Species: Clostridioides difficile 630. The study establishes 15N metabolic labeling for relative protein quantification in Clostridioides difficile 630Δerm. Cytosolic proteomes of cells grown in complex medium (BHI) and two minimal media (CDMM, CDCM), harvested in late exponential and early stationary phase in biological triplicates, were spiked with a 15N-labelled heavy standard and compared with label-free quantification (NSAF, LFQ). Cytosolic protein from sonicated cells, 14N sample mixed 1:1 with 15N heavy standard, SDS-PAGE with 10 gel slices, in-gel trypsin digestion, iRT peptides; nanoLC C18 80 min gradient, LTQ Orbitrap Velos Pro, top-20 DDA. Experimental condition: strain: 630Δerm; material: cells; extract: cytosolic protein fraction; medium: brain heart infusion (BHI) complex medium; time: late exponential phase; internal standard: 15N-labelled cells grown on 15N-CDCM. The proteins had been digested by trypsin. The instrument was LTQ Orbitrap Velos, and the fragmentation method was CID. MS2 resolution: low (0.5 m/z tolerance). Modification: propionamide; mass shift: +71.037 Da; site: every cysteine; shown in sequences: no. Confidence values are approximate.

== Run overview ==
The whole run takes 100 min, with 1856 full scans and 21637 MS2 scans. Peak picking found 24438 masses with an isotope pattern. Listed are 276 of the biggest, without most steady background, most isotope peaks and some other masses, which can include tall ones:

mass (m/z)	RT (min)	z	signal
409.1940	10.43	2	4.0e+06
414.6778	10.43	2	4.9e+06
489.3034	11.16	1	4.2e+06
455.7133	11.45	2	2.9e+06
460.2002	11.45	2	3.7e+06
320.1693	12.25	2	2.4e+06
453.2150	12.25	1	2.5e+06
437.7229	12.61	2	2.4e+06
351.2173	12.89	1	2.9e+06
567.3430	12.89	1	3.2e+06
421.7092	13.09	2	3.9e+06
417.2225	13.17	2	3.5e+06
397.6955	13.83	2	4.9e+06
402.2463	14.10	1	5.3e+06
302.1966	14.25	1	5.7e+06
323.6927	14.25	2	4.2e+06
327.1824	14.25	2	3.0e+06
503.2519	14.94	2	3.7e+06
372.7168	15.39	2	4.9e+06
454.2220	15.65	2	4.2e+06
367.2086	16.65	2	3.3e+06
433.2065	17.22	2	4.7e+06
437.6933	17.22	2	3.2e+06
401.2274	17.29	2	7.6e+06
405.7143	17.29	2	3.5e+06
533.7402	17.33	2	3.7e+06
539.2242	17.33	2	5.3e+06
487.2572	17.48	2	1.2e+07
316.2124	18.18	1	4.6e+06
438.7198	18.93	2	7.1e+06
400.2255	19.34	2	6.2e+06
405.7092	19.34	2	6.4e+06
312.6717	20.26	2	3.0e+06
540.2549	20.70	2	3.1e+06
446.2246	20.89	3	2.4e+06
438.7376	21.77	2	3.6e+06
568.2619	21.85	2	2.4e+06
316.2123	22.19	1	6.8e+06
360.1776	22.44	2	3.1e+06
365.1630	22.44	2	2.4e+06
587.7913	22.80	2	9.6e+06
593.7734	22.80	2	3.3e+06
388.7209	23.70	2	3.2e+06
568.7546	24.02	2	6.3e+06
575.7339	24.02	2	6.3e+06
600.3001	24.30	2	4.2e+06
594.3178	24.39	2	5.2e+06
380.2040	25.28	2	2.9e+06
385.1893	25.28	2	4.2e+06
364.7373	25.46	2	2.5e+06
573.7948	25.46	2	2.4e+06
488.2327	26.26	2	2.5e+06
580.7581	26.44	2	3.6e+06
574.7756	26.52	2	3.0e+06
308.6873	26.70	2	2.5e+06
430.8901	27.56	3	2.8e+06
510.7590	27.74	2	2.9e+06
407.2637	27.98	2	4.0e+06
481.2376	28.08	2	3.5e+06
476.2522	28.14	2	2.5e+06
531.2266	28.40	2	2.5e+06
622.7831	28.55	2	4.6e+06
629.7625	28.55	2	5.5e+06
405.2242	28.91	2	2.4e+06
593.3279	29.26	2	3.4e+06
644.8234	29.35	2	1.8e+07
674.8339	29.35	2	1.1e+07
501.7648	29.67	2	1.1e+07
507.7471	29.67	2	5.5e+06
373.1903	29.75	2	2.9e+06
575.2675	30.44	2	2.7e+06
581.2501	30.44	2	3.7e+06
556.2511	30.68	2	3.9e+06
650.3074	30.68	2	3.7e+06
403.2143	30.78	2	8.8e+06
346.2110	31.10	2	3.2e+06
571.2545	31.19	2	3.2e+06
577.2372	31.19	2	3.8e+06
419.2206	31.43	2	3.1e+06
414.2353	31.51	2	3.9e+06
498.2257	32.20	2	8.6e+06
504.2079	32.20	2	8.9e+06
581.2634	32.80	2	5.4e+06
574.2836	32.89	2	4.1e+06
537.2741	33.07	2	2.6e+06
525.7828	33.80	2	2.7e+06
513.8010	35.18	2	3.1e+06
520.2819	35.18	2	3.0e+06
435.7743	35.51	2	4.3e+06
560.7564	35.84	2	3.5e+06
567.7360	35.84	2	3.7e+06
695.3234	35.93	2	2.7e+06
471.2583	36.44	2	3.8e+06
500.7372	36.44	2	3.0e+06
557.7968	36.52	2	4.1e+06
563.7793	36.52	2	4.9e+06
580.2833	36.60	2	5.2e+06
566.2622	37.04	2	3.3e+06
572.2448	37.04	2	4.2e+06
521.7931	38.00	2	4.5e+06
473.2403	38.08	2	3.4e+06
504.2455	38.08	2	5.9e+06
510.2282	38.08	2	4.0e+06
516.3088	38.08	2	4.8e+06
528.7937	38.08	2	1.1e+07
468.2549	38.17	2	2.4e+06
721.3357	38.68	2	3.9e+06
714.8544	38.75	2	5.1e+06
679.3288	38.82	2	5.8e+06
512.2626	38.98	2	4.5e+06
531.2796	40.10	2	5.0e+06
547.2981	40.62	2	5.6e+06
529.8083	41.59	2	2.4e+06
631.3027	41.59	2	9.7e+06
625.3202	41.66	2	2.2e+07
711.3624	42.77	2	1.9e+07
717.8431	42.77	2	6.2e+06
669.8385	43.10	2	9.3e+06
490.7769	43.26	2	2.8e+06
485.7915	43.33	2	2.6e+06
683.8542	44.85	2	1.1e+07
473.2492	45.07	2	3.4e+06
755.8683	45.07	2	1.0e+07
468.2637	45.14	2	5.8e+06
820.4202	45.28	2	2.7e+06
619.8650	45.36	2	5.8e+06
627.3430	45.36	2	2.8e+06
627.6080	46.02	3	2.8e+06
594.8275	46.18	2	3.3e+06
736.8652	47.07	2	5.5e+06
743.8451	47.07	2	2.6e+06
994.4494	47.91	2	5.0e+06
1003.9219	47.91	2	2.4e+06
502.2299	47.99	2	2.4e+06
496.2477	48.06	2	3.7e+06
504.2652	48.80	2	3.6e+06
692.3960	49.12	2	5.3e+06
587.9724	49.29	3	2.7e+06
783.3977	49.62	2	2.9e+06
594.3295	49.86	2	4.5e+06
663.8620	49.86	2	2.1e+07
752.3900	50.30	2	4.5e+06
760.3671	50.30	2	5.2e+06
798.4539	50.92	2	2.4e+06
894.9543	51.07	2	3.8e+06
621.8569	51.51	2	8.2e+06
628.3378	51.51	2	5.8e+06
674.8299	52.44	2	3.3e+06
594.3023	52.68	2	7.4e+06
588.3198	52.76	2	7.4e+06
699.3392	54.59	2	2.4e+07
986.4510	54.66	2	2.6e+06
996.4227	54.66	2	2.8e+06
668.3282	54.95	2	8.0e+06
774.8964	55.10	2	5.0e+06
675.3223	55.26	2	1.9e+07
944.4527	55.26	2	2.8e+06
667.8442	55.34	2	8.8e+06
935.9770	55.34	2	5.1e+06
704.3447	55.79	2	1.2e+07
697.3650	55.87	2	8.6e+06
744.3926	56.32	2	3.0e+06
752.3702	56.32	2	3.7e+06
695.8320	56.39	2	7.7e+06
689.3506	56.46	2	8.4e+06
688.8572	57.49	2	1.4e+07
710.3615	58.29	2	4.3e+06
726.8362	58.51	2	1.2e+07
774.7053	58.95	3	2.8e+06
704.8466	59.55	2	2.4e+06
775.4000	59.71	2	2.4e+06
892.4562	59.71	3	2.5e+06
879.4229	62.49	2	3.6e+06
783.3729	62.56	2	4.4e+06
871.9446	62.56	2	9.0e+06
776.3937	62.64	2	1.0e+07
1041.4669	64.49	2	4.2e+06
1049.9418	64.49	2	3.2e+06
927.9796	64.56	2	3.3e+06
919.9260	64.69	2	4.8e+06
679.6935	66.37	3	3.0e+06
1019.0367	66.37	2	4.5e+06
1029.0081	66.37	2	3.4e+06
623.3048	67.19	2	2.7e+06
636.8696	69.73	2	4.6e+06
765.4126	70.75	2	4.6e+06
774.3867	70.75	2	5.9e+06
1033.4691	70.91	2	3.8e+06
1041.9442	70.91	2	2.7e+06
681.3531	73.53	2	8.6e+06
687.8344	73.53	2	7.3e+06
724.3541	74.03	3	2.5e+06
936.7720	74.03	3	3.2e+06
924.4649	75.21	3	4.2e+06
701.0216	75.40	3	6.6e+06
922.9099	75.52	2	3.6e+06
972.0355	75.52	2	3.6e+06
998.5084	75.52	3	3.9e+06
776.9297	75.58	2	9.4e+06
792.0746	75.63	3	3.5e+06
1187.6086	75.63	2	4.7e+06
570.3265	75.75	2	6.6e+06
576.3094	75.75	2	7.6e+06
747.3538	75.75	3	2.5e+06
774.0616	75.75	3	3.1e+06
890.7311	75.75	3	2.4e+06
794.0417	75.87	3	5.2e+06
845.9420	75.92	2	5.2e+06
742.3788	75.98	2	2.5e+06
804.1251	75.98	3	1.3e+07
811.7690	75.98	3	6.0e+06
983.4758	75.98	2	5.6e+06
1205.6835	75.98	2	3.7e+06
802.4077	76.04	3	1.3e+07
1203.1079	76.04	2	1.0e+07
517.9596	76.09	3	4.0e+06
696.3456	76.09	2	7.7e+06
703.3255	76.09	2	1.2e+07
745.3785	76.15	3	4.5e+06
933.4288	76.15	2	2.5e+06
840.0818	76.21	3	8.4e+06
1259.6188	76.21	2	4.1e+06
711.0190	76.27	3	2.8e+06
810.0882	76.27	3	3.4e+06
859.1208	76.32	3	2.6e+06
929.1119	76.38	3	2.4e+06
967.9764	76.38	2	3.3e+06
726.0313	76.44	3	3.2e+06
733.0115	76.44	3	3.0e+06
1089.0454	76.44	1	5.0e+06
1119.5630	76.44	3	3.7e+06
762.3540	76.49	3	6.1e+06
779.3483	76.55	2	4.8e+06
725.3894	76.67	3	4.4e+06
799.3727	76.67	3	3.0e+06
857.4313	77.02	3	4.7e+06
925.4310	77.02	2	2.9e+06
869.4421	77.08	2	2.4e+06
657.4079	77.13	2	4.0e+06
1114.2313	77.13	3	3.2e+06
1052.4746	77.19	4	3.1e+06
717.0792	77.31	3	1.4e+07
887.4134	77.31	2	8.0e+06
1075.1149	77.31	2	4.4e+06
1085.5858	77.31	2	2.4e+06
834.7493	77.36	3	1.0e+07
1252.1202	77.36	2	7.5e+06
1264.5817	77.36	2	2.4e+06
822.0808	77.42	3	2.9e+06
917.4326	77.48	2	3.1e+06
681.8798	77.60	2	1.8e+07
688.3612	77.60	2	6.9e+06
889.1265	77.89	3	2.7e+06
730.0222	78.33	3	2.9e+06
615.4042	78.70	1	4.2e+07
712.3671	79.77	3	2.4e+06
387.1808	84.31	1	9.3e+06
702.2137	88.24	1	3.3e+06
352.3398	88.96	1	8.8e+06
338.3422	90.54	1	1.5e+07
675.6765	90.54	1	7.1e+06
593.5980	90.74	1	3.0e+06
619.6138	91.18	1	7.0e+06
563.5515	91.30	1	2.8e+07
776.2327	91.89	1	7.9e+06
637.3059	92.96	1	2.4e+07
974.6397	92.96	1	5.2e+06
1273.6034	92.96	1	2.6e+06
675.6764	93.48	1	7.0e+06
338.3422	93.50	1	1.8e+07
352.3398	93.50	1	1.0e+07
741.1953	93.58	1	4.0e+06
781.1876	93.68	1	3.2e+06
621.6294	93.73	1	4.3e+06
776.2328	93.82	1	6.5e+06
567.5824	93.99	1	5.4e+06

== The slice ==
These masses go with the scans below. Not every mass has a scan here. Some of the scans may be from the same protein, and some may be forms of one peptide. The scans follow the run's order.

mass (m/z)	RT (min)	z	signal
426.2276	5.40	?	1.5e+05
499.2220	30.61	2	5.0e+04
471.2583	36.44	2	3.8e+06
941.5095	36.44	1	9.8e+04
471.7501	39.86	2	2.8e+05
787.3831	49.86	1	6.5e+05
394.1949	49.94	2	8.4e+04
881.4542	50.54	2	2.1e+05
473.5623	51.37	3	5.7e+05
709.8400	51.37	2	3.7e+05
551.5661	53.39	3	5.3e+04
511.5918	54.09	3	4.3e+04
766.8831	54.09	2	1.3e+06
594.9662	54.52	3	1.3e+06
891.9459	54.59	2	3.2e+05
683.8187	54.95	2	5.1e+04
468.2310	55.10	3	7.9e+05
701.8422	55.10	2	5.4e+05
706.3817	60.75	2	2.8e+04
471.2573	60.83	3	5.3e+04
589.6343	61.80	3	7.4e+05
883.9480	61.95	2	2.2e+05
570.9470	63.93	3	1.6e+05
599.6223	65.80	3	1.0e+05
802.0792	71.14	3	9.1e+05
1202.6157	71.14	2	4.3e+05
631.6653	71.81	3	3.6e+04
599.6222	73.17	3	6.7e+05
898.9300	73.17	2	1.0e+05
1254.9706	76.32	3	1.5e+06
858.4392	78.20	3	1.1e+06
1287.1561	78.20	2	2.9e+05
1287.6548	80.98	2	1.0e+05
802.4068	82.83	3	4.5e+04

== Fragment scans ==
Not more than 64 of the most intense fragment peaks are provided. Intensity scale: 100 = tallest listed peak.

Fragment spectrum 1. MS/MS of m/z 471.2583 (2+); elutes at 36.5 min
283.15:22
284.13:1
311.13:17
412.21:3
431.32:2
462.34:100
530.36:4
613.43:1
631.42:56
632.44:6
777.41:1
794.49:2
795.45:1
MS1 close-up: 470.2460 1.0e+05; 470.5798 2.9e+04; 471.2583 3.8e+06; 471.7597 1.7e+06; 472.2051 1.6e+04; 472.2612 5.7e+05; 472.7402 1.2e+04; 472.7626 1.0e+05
Fragment annotation: {"431.32": "y4", "530.36": "y5", "631.42": "y6", "794.49": "y7", "311.13": "b2", "412.21": "b3", "795.45": "b7", "613.43": "y6-H2O", "283.15": "a2", "462.34": "prec-H2O++", "632.44": "y6 isotope"}
Peptide call: FYTVNAVK (prob. 0.99)

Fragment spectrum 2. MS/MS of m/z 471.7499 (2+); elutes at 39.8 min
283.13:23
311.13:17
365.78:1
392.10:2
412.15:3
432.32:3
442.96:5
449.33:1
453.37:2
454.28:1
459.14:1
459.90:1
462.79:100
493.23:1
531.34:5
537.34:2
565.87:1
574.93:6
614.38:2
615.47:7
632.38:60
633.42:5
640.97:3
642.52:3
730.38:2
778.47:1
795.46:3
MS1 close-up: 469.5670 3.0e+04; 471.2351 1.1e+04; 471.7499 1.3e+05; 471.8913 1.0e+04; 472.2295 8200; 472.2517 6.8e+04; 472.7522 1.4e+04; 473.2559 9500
Fragment annotation: {"432.32": "y4", "531.34": "y5", "632.38": "y6", "795.46": "y7", "311.13": "b2", "412.15": "b3", "615.47": "y6-NH3", "283.13": "a2", "462.79": "prec-H2O++", "633.42": "y6 isotope"}
Peptide call: FYTVN(+0.98)AVK (prob. 0.95)

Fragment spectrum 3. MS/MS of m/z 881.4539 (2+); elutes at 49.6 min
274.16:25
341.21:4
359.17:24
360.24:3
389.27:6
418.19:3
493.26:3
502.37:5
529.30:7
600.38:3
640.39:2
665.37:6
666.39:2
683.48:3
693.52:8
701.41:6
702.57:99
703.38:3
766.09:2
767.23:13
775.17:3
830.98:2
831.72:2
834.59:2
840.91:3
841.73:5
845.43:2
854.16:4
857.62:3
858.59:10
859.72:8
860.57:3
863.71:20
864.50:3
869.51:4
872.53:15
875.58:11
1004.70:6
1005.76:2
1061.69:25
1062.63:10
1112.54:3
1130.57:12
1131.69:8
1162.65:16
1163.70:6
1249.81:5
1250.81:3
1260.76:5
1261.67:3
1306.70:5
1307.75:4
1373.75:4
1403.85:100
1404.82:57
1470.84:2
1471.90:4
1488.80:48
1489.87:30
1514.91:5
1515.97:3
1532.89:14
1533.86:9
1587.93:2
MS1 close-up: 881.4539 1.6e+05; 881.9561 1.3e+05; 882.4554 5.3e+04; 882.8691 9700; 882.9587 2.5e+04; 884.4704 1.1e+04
Fragment annotation: {"274.16": "y2", "389.27": "y3", "502.37": "y4", "665.37": "y5", "875.58": "y7", "1004.70": "y8", "1061.69": "y9", "1162.65": "y10", "1249.81": "y11", "1306.70": "y12", "1403.85": "y13", "702.57": "y13++", "1532.89": "y14", "767.23": "y14++", "830.98": "y15++", "359.17": "b3", "600.38": "b6", "701.41": "b7", "1260.76": "b12", "1373.75": "b13", "1488.80": "b14", "1587.93": "b15", "857.62": "y7-H2O", "858.59": "y7-NH3", "693.52": "y13-H2O++", "1514.91": "y14-H2O", "341.21": "b3-H2O", "683.48": "b7-H2O", "869.51": "b9-H2O", "1470.84": "b14-H2O", "1471.90": "b14-NH3", "872.53": "prec-H2O++", "360.24": "b3 isotope", "666.39": "y5 isotope", "1005.76": "y8 isotope", "1062.63": "y9 isotope", "1163.70": "y10 isotope", "1250.81": "y11 isotope", "1261.67": "b12 isotope", "1307.75": "y12 isotope", "1404.82": "y13 isotope", "1489.87": "b14 isotope", "1515.97": "y14-H2O isotope", "1533.86": "y14 isotope"}
Peptide call: TKEPGSTGEPLYLDVR (prob. 0.99)

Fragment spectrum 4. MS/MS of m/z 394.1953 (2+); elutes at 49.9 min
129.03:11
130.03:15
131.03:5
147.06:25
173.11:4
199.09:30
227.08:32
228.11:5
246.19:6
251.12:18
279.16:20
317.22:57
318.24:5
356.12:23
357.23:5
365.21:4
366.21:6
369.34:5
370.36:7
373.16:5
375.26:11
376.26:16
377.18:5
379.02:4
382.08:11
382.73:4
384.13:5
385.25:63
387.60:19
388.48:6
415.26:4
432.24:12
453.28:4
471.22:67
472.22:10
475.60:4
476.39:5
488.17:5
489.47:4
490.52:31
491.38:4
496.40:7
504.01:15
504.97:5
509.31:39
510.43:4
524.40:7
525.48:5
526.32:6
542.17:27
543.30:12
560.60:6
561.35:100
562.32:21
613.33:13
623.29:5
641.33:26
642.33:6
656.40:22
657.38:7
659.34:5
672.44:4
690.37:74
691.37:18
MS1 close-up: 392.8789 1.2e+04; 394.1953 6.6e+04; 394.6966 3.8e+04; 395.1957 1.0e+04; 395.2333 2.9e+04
Fragment annotation: {"147.06": "y1", "246.19": "y2", "317.22": "y3", "432.24": "y4", "561.35": "y5", "690.37": "y6", "227.08": "b2", "356.12": "b3", "471.22": "b4", "542.17": "b5", "641.33": "b6", "129.03": "y1-H2O", "130.03": "y1-NH3", "415.26": "y4-NH3", "623.29": "b6-H2O", "199.09": "a2", "613.33": "a6", "385.25": "prec-H2O++", "357.23": "b3 isotope", "472.22": "b4 isotope", "562.32": "y5 isotope", "642.33": "b6 isotope", "691.37": "y6 isotope"}
Peptide call: PEEDAVK (prob. 0.99)

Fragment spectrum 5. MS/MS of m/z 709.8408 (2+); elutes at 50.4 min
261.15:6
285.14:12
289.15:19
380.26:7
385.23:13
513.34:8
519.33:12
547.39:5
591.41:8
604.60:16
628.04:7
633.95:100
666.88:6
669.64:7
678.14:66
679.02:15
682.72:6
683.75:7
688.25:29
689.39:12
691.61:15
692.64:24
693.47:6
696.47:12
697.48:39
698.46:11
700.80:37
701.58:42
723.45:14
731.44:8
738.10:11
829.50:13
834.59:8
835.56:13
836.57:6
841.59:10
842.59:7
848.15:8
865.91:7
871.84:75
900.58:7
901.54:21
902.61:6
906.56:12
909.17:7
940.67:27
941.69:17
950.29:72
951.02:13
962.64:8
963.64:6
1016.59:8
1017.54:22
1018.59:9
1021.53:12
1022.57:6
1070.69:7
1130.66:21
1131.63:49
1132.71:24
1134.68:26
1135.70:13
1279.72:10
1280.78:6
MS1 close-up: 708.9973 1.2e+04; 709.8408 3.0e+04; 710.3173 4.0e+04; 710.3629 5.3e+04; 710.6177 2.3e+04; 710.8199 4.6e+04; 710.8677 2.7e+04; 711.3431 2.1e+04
Fragment annotation: {"591.41": "y5", "688.25": "y6", "835.56": "y7", "906.56": "y8", "1021.53": "y9", "1134.68": "y10", "285.14": "b2", "513.34": "b4", "731.44": "b6", "1016.59": "b9", "385.23": "y3-H2O", "380.26": "b3-H2O", "700.80": "prec-H2O++", "689.39": "y6 isotope", "836.57": "y7 isotope", "1022.57": "y9 isotope", "1135.70": "y10 isotope"}
Peptide call: HFLDAM(+15.99)PSTVER (prob. 0.99)

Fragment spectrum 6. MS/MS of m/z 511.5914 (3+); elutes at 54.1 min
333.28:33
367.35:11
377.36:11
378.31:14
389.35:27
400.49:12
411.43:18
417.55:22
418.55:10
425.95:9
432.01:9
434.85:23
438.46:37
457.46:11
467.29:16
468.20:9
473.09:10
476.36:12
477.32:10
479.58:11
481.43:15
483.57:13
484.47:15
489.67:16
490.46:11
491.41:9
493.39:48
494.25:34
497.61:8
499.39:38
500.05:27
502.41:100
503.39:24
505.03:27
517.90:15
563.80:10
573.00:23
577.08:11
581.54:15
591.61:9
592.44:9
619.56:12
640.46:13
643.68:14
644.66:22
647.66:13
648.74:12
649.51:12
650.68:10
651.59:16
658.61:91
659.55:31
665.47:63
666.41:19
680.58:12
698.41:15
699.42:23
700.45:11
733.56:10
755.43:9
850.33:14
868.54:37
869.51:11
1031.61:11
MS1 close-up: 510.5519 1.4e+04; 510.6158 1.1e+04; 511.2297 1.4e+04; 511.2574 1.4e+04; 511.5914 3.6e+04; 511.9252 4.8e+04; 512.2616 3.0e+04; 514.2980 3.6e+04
Compared with scan 3, the neutral mass is about 229.14 Da lighter. The peaks in common include that scan's y3, y4 and y5. Shifted by that mass: that scan's b12 to 1031.61 (b10 here).
Fragment annotation: {"389.35": "y3", "502.41": "y4", "665.47": "y5", "333.28": "y5++", "438.46": "y7++", "755.43": "b8", "378.31": "b8++", "868.54": "b9", "434.85": "b9++", "1031.61": "b10", "573.00": "b11++ or y10-H2O++", "503.39": "y4 isotope", "666.41": "y5 isotope", "869.51": "b9 isotope"}
Peptide call: EPGSTGEPLYLDVR (prob. 0.90)

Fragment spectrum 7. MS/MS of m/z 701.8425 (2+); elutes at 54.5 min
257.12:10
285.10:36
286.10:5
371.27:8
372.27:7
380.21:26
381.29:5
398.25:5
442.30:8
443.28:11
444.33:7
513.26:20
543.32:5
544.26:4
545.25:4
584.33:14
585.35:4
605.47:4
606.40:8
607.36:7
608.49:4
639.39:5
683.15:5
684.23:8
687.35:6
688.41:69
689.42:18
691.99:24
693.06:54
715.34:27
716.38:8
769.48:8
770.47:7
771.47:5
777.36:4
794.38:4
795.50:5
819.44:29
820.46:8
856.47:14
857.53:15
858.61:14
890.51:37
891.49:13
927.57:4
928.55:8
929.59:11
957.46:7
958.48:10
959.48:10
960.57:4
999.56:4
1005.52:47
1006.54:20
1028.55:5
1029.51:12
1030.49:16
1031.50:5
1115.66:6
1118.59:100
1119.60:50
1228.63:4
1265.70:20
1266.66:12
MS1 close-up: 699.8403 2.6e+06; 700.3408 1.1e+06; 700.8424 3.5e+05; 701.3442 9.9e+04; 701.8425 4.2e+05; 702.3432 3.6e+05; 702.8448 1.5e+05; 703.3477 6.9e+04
Relative to scan 5, the neutral mass is about 16.00 Da lighter. Shared peaks include that scan's b2, b4 and y6. Shifted by that mass: that scan's b6 to 715.34, y7 to 819.44, y8 to 890.51, y9 to 1005.52, y10 to 1118.59.
Fragment annotation: {"688.41": "y6", "819.44": "y7", "890.51": "y8", "1005.52": "y9", "1118.59": "y10", "1265.70": "y11", "285.10": "b2", "398.25": "b3", "513.26": "b4", "584.33": "b5", "715.34": "b6", "1228.63": "b11", "380.21": "b3-H2O", "794.38": "b7-H2O", "257.12": "a2", "687.35": "a6", "693.06": "prec-H2O++", "381.29": "b3-H2O isotope", "585.35": "b5 isotope", "689.42": "y6 isotope", "716.38": "b6 isotope", "820.46": "y7 isotope", "891.49": "y8 isotope", "1006.54": "y9 isotope", "1119.60": "y10 isotope", "1266.66": "y11 isotope"}
Peptide call: HFLDAMPSTVER (prob. 0.99)

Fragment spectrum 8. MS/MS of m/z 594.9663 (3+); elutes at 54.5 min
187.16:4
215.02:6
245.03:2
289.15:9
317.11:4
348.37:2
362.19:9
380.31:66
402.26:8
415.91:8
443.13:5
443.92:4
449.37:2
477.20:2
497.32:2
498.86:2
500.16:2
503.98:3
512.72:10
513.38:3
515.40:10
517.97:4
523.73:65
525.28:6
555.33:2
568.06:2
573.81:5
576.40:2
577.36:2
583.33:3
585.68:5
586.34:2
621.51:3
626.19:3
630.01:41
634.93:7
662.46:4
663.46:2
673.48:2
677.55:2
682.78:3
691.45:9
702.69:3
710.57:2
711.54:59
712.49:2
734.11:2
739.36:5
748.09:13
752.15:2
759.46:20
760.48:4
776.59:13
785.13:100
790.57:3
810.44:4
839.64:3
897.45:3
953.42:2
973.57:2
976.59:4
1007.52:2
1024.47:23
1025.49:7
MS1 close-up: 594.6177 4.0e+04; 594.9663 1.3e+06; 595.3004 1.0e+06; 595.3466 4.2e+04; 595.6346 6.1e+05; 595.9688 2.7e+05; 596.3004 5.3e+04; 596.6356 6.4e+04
Fragment annotation: {"289.15": "y3", "402.26": "y4", "515.40": "y5", "662.46": "y6", "759.46": "y7", "380.31": "y7++", "415.91": "y8++", "630.01": "y12++", "711.54": "y13++", "785.13": "y14++", "523.73": "y14+++", "215.02": "b2", "362.19": "b3", "525.28": "b4", "953.42": "b8", "1024.47": "b9", "512.72": "b9++", "634.93": "b11++", "691.45": "b12++", "748.09": "b13++", "776.59": "b14++", "187.16": "a2", "760.48": "y7 isotope", "1025.49": "b9 isotope"}
Peptide call: DVFYGKENAPM(+15.99)IIGGR (prob. 0.99)

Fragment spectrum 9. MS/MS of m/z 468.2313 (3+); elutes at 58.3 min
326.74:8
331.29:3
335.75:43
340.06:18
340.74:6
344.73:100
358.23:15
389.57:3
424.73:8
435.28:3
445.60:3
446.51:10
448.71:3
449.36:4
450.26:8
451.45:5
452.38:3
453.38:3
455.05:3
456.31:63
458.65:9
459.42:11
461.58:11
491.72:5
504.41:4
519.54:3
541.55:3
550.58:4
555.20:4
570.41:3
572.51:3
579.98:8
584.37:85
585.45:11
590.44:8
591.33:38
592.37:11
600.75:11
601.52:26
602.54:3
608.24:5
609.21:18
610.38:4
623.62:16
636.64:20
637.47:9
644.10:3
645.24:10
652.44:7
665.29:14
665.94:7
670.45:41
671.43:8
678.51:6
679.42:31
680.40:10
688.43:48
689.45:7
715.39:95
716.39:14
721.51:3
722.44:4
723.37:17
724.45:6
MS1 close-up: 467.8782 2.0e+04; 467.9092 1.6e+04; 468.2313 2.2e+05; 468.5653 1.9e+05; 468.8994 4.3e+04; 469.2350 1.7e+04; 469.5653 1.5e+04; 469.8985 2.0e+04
Same neutral mass as scan 7, at another charge, but 4 min later. Shared peaks include that scan's b5, b6 and y6.
Fragment annotation: {"504.41": "y4", "591.33": "y5", "688.43": "y6", "344.73": "y6++", "584.37": "b5", "715.39": "b6", "358.23": "b6++", "585.45": "b5 isotope", "592.37": "y5 isotope", "689.45": "y6 isotope", "716.39": "b6 isotope"}
Peptide call: HFLDAMPSTVER (prob. 0.95)

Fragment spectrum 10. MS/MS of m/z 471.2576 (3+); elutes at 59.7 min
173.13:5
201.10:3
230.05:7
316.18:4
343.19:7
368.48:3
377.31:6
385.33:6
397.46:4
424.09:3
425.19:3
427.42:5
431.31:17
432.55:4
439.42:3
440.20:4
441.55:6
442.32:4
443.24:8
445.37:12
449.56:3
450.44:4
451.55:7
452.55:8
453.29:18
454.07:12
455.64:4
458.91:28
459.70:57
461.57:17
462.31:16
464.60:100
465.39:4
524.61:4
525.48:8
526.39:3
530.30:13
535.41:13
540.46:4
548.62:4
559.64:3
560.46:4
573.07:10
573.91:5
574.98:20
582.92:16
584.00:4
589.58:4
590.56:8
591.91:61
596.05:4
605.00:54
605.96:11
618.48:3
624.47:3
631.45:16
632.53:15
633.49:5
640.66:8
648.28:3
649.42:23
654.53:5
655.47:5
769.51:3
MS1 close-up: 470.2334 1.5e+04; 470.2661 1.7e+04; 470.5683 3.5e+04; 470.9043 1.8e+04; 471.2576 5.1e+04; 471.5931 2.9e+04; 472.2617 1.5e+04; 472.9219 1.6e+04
Relative to scan 1, this peptide measures about 470.25 Da heavier. Shared peaks include that scan's y4, y5 and y6.
Fragment annotation: {"431.31": "y4", "530.30": "y5", "631.45": "y6", "316.18": "y6++", "535.41": "y9++", "591.91": "y10++", "649.42": "y11++", "230.05": "b2", "343.19": "b3", "618.48": "b5", "462.31": "y8-H2O++", "582.92": "y10-H2O++", "453.29": "b4-H2O", "574.98": "b10-H2O++", "443.24": "a4"}
Peptide call: NDIKFYTVNAVK (prob. 0.99)

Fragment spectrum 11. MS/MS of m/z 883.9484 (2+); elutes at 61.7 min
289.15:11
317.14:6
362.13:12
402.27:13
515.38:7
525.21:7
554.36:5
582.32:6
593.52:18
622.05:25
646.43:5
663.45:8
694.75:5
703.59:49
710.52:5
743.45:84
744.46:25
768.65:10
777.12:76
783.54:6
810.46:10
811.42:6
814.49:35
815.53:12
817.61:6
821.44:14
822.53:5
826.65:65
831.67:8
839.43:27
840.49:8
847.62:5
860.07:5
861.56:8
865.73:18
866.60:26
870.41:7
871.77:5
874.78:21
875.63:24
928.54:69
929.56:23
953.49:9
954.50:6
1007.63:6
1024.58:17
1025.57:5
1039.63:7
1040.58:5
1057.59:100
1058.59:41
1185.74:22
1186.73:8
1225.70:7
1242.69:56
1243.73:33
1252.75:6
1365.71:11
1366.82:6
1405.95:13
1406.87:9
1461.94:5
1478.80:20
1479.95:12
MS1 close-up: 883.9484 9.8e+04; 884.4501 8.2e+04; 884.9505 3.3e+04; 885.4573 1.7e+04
Against scan 8, the neutral mass is about 15.99 Da lighter. Shared peaks include that scan's b3, b4, b8, b9, y3, y4 and y5. Shifted by that mass, divided by the ion's charge: scan 8's y6 to 646.43, y7 to 743.45, y12++ to 622.05, y13++ to 703.59, y14++ to 777.12.
Fragment annotation: {"289.15": "y3", "402.27": "y4", "515.38": "y5", "646.43": "y6", "743.45": "y7", "814.49": "y8", "928.54": "y9", "1057.59": "y10", "1185.74": "y11", "593.52": "y11++", "1242.69": "y12", "622.05": "y12++", "1405.95": "y13", "703.59": "y13++", "777.12": "y14++", "826.65": "y15++", "362.13": "b3", "525.21": "b4", "582.32": "b5", "710.52": "b6", "839.43": "b7", "953.49": "b8", "1024.58": "b9", "1252.75": "b11", "1365.71": "b12", "1478.80": "b13", "1039.63": "y10-H2O", "1225.70": "y12-NH3", "817.61": "y15-H2O++", "821.44": "b7-H2O", "554.36": "a5", "874.78": "prec-H2O++", "744.46": "y7 isotope", "815.53": "y8 isotope", "840.49": "b7 isotope", "929.56": "y9 isotope", "954.50": "b8 isotope", "1025.57": "b9 isotope", "1058.59": "y10 isotope", "1186.73": "y11 isotope", "1243.73": "y12 isotope", "1366.82": "b12 isotope", "1406.87": "y13 isotope", "1479.95": "b13 isotope"}
Peptide call: DVFYGKENAPMIIGGR (prob. 0.99)

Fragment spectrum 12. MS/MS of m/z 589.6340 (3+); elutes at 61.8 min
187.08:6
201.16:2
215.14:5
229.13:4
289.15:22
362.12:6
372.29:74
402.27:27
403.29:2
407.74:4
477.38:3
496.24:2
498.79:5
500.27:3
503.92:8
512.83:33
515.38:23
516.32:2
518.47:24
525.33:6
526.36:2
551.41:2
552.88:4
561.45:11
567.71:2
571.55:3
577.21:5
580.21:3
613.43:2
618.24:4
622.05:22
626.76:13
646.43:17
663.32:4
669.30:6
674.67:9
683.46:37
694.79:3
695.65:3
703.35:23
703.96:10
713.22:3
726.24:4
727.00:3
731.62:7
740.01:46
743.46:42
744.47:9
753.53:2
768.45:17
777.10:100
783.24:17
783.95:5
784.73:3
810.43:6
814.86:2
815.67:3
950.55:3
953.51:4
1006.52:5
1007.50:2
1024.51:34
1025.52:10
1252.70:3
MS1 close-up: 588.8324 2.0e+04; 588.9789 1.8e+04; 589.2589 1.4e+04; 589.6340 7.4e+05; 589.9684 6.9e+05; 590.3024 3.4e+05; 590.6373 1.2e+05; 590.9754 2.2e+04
The same neutral mass as scan 11, at another charge and at about the same time. Recurring here: scan 11's y3, y4, y5, y6, y7, y12++, y13++ and y14++.
Fragment annotation: {"289.15": "y3", "402.27": "y4", "515.38": "y5", "646.43": "y6", "743.46": "y7", "372.29": "y7++", "407.74": "y8++", "622.05": "y12++", "703.35": "y13++", "777.10": "y14++", "518.47": "y14+++", "362.12": "b3", "525.33": "b4", "953.51": "b8", "477.38": "b8++", "1024.51": "b9", "512.83": "b9++", "561.45": "b10++", "1252.70": "b11", "626.76": "b11++", "683.46": "b12++", "740.01": "b13++", "1006.52": "b9-H2O", "187.08": "a2", "674.67": "b12-H2O++ or b12-NH3++", "403.29": "y4 isotope", "516.32": "y5 isotope", "526.36": "b4 isotope", "744.47": "y7 isotope", "1025.52": "b9 isotope"}
Peptide call: DVFYGKENAPMIIGGR (prob. 0.99)

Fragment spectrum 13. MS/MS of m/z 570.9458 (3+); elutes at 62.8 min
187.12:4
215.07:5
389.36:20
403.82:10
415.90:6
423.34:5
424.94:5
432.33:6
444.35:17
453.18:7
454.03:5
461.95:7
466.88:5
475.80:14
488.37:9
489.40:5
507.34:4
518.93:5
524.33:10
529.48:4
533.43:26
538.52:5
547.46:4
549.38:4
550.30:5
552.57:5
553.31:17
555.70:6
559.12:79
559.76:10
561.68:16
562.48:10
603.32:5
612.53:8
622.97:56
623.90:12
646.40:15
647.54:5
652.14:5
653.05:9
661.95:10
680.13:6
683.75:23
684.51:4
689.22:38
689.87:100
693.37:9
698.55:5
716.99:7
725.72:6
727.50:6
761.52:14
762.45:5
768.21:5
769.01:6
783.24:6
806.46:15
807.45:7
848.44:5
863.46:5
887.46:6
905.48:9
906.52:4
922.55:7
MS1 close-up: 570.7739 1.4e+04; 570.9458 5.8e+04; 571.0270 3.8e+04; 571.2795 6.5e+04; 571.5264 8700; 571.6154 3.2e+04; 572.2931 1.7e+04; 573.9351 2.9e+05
Fragment annotation: {"389.36": "y4", "488.37": "y5", "646.40": "y7", "761.52": "y8", "848.44": "y9", "424.94": "y9++", "905.48": "y10", "538.52": "y12++", "769.01": "y15++", "693.37": "b5", "806.46": "b6", "403.82": "b6++", "863.46": "b7", "475.80": "b8++", "533.43": "b9++", "561.68": "b10++", "612.53": "b11++", "661.95": "b12++", "689.87": "b13++", "887.46": "y10-H2O", "444.35": "y10-H2O++", "524.33": "b9-H2O++", "653.05": "b12-H2O++", "647.54": "y7 isotope", "762.45": "y8 isotope", "807.45": "b6 isotope", "906.52": "y10 isotope"}
Peptide call: CKFWGLGSDGTVGANK (prob. 0.99)

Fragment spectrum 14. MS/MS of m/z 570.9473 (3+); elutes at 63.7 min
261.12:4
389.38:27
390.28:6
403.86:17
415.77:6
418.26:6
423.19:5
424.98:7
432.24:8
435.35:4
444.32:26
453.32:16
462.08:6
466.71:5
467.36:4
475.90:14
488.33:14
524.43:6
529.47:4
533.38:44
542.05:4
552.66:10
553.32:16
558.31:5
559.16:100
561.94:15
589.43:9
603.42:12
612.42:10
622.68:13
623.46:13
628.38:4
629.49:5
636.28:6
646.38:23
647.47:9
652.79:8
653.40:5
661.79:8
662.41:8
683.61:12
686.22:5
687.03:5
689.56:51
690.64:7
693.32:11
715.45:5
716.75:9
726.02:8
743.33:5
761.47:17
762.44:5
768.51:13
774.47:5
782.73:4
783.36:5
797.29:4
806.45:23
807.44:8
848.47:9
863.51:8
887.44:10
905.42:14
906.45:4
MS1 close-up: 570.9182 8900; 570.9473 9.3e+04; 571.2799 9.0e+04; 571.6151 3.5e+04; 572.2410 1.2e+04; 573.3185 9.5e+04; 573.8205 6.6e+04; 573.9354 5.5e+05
Same precursor as scan 13. Shared peaks include that scan's b12++, y4, y5, y7, y8, y9, y9++ and y10.
Fragment annotation: {"261.12": "y2", "389.38": "y4", "488.33": "y5", "589.43": "y6", "646.38": "y7", "761.47": "y8", "848.47": "y9", "424.98": "y9++", "905.42": "y10", "453.32": "y10++", "636.28": "b4", "693.32": "b5", "806.45": "b6", "403.86": "b6++", "863.51": "b7", "475.90": "b8++", "533.38": "b9++", "561.94": "b10++", "612.42": "b11++", "661.79": "b12++", "726.02": "b14++", "628.38": "y7-H2O", "887.44": "y10-H2O", "603.42": "b11-H2O++", "390.28": "y4 isotope", "647.47": "y7 isotope", "762.44": "y8 isotope", "807.44": "b6 isotope", "906.45": "y10 isotope"}
Peptide call: CKFWGLGSDGTVGANK (prob. 0.99)

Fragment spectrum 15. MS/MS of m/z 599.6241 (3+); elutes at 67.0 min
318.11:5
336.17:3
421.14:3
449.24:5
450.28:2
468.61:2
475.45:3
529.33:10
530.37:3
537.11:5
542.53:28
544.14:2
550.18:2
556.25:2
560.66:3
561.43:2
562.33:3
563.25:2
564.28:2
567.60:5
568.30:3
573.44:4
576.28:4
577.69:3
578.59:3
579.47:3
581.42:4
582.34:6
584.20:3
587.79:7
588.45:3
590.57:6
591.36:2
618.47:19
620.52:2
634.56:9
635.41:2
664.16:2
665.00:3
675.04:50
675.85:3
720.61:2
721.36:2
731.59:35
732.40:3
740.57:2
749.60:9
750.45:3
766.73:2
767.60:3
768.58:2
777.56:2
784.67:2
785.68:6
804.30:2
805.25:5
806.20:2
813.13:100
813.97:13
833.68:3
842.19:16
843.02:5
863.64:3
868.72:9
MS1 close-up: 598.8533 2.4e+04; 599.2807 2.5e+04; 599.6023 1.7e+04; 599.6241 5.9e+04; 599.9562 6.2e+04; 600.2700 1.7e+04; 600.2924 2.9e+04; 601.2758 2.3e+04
Fragment annotation: {"529.33": "y4", "618.47": "y10++", "675.04": "y11++", "731.59": "y12++", "813.13": "y13++", "542.53": "y13+++", "336.17": "b3", "449.24": "b4", "562.33": "b5", "634.56": "b11++", "318.11": "b3-H2O", "450.28": "b4 isotope", "530.37": "y4 isotope", "563.25": "b5 isotope"}
Peptide call: ATYLIDEADYIACHK (prob. 0.99)

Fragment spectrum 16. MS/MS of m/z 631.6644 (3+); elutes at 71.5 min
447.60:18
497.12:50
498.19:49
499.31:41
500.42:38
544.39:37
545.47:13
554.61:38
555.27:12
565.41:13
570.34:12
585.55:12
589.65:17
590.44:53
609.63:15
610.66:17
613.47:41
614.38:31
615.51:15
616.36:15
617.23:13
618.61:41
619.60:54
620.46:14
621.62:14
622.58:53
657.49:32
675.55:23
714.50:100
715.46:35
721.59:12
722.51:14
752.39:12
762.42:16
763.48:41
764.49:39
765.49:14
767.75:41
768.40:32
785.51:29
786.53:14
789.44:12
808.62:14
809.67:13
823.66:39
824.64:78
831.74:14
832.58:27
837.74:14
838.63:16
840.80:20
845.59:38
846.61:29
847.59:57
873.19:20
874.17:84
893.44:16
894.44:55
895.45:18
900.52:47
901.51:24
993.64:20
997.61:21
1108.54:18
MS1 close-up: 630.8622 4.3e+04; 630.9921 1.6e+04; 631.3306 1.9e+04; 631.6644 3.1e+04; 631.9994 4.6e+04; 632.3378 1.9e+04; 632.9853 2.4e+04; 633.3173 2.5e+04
Fragment annotation: {"544.39": "y5", "657.49": "y6", "714.50": "y7", "785.51": "y8", "900.52": "y9", "752.39": "b6", "894.44": "b8", "993.64": "b9", "1108.54": "b10", "590.44": "b11++", "675.55": "b13++", "824.64": "b16++", "874.17": "b17++", "545.47": "y5 isotope", "715.46": "y7 isotope", "786.53": "y8 isotope", "895.45": "b8 isotope", "901.51": "y9 isotope"}
Peptide call: IVNM(+15.99)N(+0.98)YAAVDAGINALVK (prob. 0.50); alternatively IVN(+0.98)M(+15.99)NYAAVDAGINALVK (prob. 0.45)

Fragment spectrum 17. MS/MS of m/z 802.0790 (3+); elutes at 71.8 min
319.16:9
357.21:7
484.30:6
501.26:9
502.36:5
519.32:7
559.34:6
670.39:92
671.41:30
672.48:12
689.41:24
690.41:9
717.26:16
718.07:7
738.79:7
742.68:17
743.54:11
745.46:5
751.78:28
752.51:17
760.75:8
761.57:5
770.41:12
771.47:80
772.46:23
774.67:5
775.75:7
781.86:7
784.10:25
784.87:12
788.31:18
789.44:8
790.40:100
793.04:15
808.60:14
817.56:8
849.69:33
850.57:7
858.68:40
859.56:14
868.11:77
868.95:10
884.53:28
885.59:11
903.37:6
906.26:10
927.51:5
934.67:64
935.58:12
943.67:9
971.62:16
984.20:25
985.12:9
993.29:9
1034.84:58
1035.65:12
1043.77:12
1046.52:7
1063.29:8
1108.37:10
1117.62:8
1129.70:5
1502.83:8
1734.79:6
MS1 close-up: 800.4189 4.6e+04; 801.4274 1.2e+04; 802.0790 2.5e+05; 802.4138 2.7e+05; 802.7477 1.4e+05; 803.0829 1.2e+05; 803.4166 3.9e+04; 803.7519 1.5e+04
Fragment annotation: {"357.21": "y3", "670.39": "y6", "771.47": "y7", "884.53": "y8", "971.62": "y9", "858.68": "y16++", "943.67": "y18++", "993.29": "y19++", "1043.77": "y20++", "319.16": "b3", "519.32": "b5", "689.41": "b7", "788.31": "b8", "903.37": "b9", "1117.62": "b11", "717.26": "b14++", "760.75": "b15++", "817.56": "b16++", "1734.79": "b17", "868.11": "b17++", "1129.70": "b22++", "849.69": "y16-H2O++", "934.67": "y18-H2O++", "984.20": "y19-H2O++", "501.26": "b5-H2O", "770.41": "b8-H2O", "1502.83": "b15-H2O", "808.60": "b16-H2O++", "751.78": "y14++ or b15-H2O++", "671.41": "y6 isotope", "690.41": "b7 isotope", "772.46": "y7 isotope", "789.44": "b8 isotope", "885.59": "y8 isotope"}
Peptide call: NGFTVGIVDDVTNTSLTPSEPIK (prob. 0.99)

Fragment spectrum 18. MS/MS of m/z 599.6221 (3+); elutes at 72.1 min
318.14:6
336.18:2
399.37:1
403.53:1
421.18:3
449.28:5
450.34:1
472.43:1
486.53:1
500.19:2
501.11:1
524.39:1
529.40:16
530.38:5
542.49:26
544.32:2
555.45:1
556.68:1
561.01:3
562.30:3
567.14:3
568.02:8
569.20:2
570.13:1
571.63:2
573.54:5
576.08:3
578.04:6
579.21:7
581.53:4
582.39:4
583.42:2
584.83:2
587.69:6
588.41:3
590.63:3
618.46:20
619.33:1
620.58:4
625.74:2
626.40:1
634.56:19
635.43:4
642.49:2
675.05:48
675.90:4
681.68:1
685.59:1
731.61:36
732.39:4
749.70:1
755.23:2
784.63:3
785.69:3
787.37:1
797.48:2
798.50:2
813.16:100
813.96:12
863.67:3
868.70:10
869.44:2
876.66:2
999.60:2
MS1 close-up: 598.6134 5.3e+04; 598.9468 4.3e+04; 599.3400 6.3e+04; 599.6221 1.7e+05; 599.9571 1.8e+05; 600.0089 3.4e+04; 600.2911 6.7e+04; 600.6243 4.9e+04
The same precursor as scan 15, but 5 min later. The peaks in common include scan 15's b5, b11++, y4, y10++, y11++, y12++, y13++ and y13+++.
Fragment annotation: {"529.40": "y4", "642.49": "y5", "561.01": "y9++", "618.46": "y10++", "675.05": "y11++", "731.61": "y12++", "813.16": "y13++", "542.49": "y13+++", "863.67": "y14++", "449.28": "b4", "562.30": "b5", "634.56": "b11++", "318.14": "b3-H2O", "544.32": "b5-H2O", "450.34": "b4 isotope", "530.38": "y4 isotope"}
Peptide call: ATYLIDEADYIACHK (prob. 0.99)

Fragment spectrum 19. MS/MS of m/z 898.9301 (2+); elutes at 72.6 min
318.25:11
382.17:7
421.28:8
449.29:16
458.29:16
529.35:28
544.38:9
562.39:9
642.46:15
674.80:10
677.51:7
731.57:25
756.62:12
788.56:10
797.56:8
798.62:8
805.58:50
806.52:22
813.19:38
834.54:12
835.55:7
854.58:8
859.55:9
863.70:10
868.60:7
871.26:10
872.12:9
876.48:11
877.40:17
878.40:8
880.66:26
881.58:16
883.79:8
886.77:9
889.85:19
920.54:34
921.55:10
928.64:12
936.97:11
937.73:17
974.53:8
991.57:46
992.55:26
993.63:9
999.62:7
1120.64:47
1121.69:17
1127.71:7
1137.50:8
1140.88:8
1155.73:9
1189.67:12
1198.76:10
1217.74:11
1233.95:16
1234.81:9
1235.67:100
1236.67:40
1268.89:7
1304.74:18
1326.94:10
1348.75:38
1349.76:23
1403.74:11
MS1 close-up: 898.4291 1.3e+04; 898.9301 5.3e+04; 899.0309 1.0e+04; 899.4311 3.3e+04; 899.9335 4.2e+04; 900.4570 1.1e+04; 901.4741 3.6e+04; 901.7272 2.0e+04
The same neutral mass as scan 18, at another charge. Recurring here: scan 18's b4, b5, y4, y5, y12++, y13++ and y14++.
Fragment annotation: {"458.29": "y3", "529.35": "y4", "642.46": "y5", "805.58": "y6", "920.54": "y7", "991.57": "y8", "1120.64": "y9", "1235.67": "y10", "1348.75": "y11", "731.57": "y12++", "813.19": "y13++", "863.70": "y14++", "449.29": "b4", "562.39": "b5", "677.51": "b6", "877.40": "b8", "1155.73": "b10", "1268.89": "b11", "854.58": "y14-H2O++", "318.25": "b3-H2O", "544.38": "b5-H2O", "859.55": "b8-H2O", "421.28": "a4", "1127.71": "a10", "788.56": "b7-H2O or y6-NH3", "974.53": "b9-H2O or y8-NH3", "878.40": "b8 isotope", "921.55": "y7 isotope", "1121.69": "y9 isotope", "1236.67": "y10 isotope", "1349.76": "y11 isotope"}
Peptide call: ATYLIDEADYIACHK (prob. 0.99)

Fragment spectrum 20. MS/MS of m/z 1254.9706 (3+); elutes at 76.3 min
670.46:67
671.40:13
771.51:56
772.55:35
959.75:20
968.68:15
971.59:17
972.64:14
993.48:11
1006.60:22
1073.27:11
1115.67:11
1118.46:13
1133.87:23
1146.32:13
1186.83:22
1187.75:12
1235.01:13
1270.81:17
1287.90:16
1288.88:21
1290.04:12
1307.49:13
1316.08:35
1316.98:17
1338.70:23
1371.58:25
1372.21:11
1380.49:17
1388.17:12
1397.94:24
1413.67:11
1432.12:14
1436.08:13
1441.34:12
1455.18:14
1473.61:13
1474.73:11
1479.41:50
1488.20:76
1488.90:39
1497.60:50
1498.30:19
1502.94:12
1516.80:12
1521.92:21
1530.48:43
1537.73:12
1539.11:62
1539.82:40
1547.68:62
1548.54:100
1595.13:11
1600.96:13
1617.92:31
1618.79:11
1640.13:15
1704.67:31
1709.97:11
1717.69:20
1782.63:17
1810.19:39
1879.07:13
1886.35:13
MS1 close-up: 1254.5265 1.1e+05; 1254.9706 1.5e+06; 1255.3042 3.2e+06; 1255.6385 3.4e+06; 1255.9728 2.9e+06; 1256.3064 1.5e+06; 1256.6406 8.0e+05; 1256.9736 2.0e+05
Fragment annotation: {"670.46": "y6", "771.51": "y7", "971.59": "y9", "1187.75": "y11", "1502.94": "y14", "1617.92": "y15", "993.48": "y19++", "1146.32": "y22++", "1316.08": "y25++", "1488.20": "y28++", "1537.73": "y29++", "1547.68": "b29++", "1270.81": "y12-H2O", "1115.67": "b10-H2O", "1288.88": "b24++ or y12", "671.40": "y6 isotope", "772.55": "y7 isotope", "1618.79": "y15 isotope"}
Peptide call: TVFDNLVSEQPKNGFTVGIVDDVTN(+0.98)TSLTPSEPIK (prob. 0.40); alternatively TVFDNLVSEQPKN(+0.98)GFTVGIVDDVTNTSLTPSEPIK (prob. 0.05)

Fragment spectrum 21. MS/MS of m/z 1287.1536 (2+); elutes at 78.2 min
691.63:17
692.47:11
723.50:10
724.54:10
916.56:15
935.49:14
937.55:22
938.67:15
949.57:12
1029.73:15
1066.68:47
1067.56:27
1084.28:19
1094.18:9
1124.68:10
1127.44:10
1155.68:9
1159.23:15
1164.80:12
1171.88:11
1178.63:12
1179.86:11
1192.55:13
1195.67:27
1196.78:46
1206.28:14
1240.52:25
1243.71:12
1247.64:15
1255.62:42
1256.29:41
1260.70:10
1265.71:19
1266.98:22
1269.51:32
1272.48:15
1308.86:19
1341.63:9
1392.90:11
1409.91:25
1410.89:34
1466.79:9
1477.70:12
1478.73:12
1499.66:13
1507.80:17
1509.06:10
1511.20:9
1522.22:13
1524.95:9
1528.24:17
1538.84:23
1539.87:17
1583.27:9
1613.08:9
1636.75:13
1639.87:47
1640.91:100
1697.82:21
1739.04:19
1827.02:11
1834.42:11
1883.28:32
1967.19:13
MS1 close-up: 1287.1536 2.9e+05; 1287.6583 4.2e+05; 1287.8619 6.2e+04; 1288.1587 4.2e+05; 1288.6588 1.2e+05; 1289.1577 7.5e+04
Fragment annotation: {"723.50": "y6", "937.55": "y8", "1066.68": "y9", "1195.67": "y10", "1308.86": "y11", "1409.91": "y12", "1538.84": "y13", "1639.87": "y14", "1739.04": "y15", "1883.28": "y17", "691.63": "b6", "1164.80": "b11", "1265.71": "b12", "1507.80": "b14", "1636.75": "b15", "1178.63": "y10-NH3", "1196.78": "y22-H2O++", "916.56": "b9-H2O", "1247.64": "b12-H2O", "938.67": "y8 isotope", "1067.56": "y9 isotope", "1539.87": "y13 isotope"}
Peptide call: YVLIAMGSVTETIEETIDYLNAK (prob. 0.99)

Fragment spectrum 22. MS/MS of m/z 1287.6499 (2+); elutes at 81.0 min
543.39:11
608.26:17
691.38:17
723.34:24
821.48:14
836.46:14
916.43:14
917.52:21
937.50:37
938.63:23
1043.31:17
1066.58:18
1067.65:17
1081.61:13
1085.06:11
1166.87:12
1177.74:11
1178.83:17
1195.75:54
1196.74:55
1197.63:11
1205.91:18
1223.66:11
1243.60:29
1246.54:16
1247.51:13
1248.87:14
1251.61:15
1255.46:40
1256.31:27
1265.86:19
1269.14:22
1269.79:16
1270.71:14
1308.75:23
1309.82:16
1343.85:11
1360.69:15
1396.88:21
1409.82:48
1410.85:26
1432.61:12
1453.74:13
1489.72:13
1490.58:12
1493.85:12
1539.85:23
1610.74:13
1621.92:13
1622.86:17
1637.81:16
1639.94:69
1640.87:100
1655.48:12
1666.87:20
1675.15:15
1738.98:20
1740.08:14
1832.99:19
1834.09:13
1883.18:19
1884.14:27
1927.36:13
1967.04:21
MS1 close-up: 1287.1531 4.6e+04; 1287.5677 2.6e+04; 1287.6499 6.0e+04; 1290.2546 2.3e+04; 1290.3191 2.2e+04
Fragment annotation: {"608.26": "y5", "723.34": "y6", "836.46": "y7", "937.50": "y8", "1066.58": "y9", "1195.75": "y10", "1308.75": "y11", "1409.82": "y12", "1639.94": "y14", "1738.98": "y15", "1883.18": "y17", "1043.31": "y19++", "1205.91": "y22++", "691.38": "b6", "1265.86": "b12", "1177.74": "y10-H2O", "1621.92": "y14-H2O", "1622.86": "y14-NH3", "1196.74": "y22-H2O++", "916.43": "b9-H2O", "1360.69": "b13-H2O", "1489.72": "b14-H2O", "1832.99": "b17-H2O", "938.63": "y8 isotope", "1309.82": "y11 isotope", "1410.85": "y12 isotope", "1490.58": "b14-H2O isotope", "1740.08": "y15 isotope", "1834.09": "b17-H2O isotope", "1884.14": "y17 isotope"}
Peptide call: YVLIAMGSVTETIEETIDYLNAK isolated at M+1 (prob. 0.30)

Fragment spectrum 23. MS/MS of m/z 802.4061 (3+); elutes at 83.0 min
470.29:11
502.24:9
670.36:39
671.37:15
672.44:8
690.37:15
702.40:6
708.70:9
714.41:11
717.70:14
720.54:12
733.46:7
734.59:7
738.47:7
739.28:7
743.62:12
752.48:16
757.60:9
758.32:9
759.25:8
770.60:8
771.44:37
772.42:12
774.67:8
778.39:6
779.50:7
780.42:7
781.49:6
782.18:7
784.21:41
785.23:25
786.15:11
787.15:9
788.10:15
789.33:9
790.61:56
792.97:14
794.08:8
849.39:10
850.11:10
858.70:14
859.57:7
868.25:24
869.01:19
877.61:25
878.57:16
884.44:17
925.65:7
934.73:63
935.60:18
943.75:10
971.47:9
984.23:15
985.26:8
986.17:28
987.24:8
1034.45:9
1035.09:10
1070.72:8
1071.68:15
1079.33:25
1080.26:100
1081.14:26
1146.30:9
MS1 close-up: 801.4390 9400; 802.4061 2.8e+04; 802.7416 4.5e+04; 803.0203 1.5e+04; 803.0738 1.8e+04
Against scan 17, this peptide measures about 0.98 Da heavier. The peaks in common include that scan's y6, y7, y8, y9, y16++ and y18++.
Fragment annotation: {"670.36": "y6", "771.44": "y7", "884.44": "y8", "971.47": "y9", "858.70": "y16++", "943.75": "y18++", "690.37": "b7", "934.73": "y18-H2O++", "502.24": "b5-H2O", "671.37": "y6 isotope", "772.42": "y7 isotope"}
Peptide call: N(+0.98)GFTVGIVDDVTNTSLTPSEPIK (prob. 0.80)

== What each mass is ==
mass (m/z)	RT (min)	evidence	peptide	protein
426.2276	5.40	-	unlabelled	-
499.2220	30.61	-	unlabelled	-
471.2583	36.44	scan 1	FYTVNAVK	pfo
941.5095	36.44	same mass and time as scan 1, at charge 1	FYTVNAVK	pfo
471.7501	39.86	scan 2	FYTVN(+0.98)AVK	pfo
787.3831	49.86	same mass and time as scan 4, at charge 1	PEEDAVK	pfo
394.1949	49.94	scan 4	PEEDAVK	pfo
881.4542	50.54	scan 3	TKEPGSTGEPLYLDVR	pfo
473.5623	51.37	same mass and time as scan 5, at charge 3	HFLDAM(+15.99)PSTVER	pfo
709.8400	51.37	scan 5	HFLDAM(+15.99)PSTVER	pfo
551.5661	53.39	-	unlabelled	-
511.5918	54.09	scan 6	EPGSTGEPLYLDVR	pfo
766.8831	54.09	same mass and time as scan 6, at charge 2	EPGSTGEPLYLDVR	pfo
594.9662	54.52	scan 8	DVFYGKENAPM(+15.99)IIGGR	pfo
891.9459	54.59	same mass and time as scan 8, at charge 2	DVFYGKENAPM(+15.99)IIGGR	pfo
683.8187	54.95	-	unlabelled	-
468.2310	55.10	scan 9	HFLDAMPSTVER	pfo
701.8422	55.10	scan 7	HFLDAMPSTVER	pfo
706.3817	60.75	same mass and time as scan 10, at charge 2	NDIKFYTVNAVK	pfo
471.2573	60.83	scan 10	NDIKFYTVNAVK	pfo
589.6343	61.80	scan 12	DVFYGKENAPMIIGGR	pfo
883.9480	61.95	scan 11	DVFYGKENAPMIIGGR	pfo
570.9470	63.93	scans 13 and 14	CKFWGLGSDGTVGANK	pfo
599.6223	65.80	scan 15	ATYLIDEADYIACHK	pfo
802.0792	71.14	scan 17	NGFTVGIVDDVTNTSLTPSEPIK	pfo
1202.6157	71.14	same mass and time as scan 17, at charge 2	NGFTVGIVDDVTNTSLTPSEPIK	pfo
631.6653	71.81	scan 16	IVNM(+15.99)N(+0.98)YAAVDAGINALVK (site uncertain)	pfo
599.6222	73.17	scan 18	ATYLIDEADYIACHK	pfo
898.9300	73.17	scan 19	ATYLIDEADYIACHK	pfo
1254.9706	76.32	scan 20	TVFDNLVSEQPKNGFTVGIVDDVTN(+0.98)TSLTPSEPIK (only a guess)	pfo, if the peptide is right
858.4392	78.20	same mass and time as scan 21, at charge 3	YVLIAMGSVTETIEETIDYLNAK	pfo
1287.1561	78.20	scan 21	YVLIAMGSVTETIEETIDYLNAK	pfo
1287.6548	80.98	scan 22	YVLIAMGSVTETIEETIDYLNAK isolated at M+1 (only a guess)	pfo, if the peptide is right
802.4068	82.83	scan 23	N(+0.98)GFTVGIVDDVTNTSLTPSEPIK (uncertain)	pfo, if the peptide is right

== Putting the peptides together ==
- Scans 1, 2, 3, 4, 5, 6, 7, 8, 9, 10, 11, 12, 13, 14, 15, 16, 17, 18, 19 and 21: 12 peptides of Pyruvate:ferredoxin oxidoreductase (pfo, Q183B6). These scans cover residues 271-293, 312-323, 330-361, 388-410, 419-434, 476-490, 535-546, 573-579 and 596-613 of its 1179 residues. Scans 20, 22 and 23 may belong here too.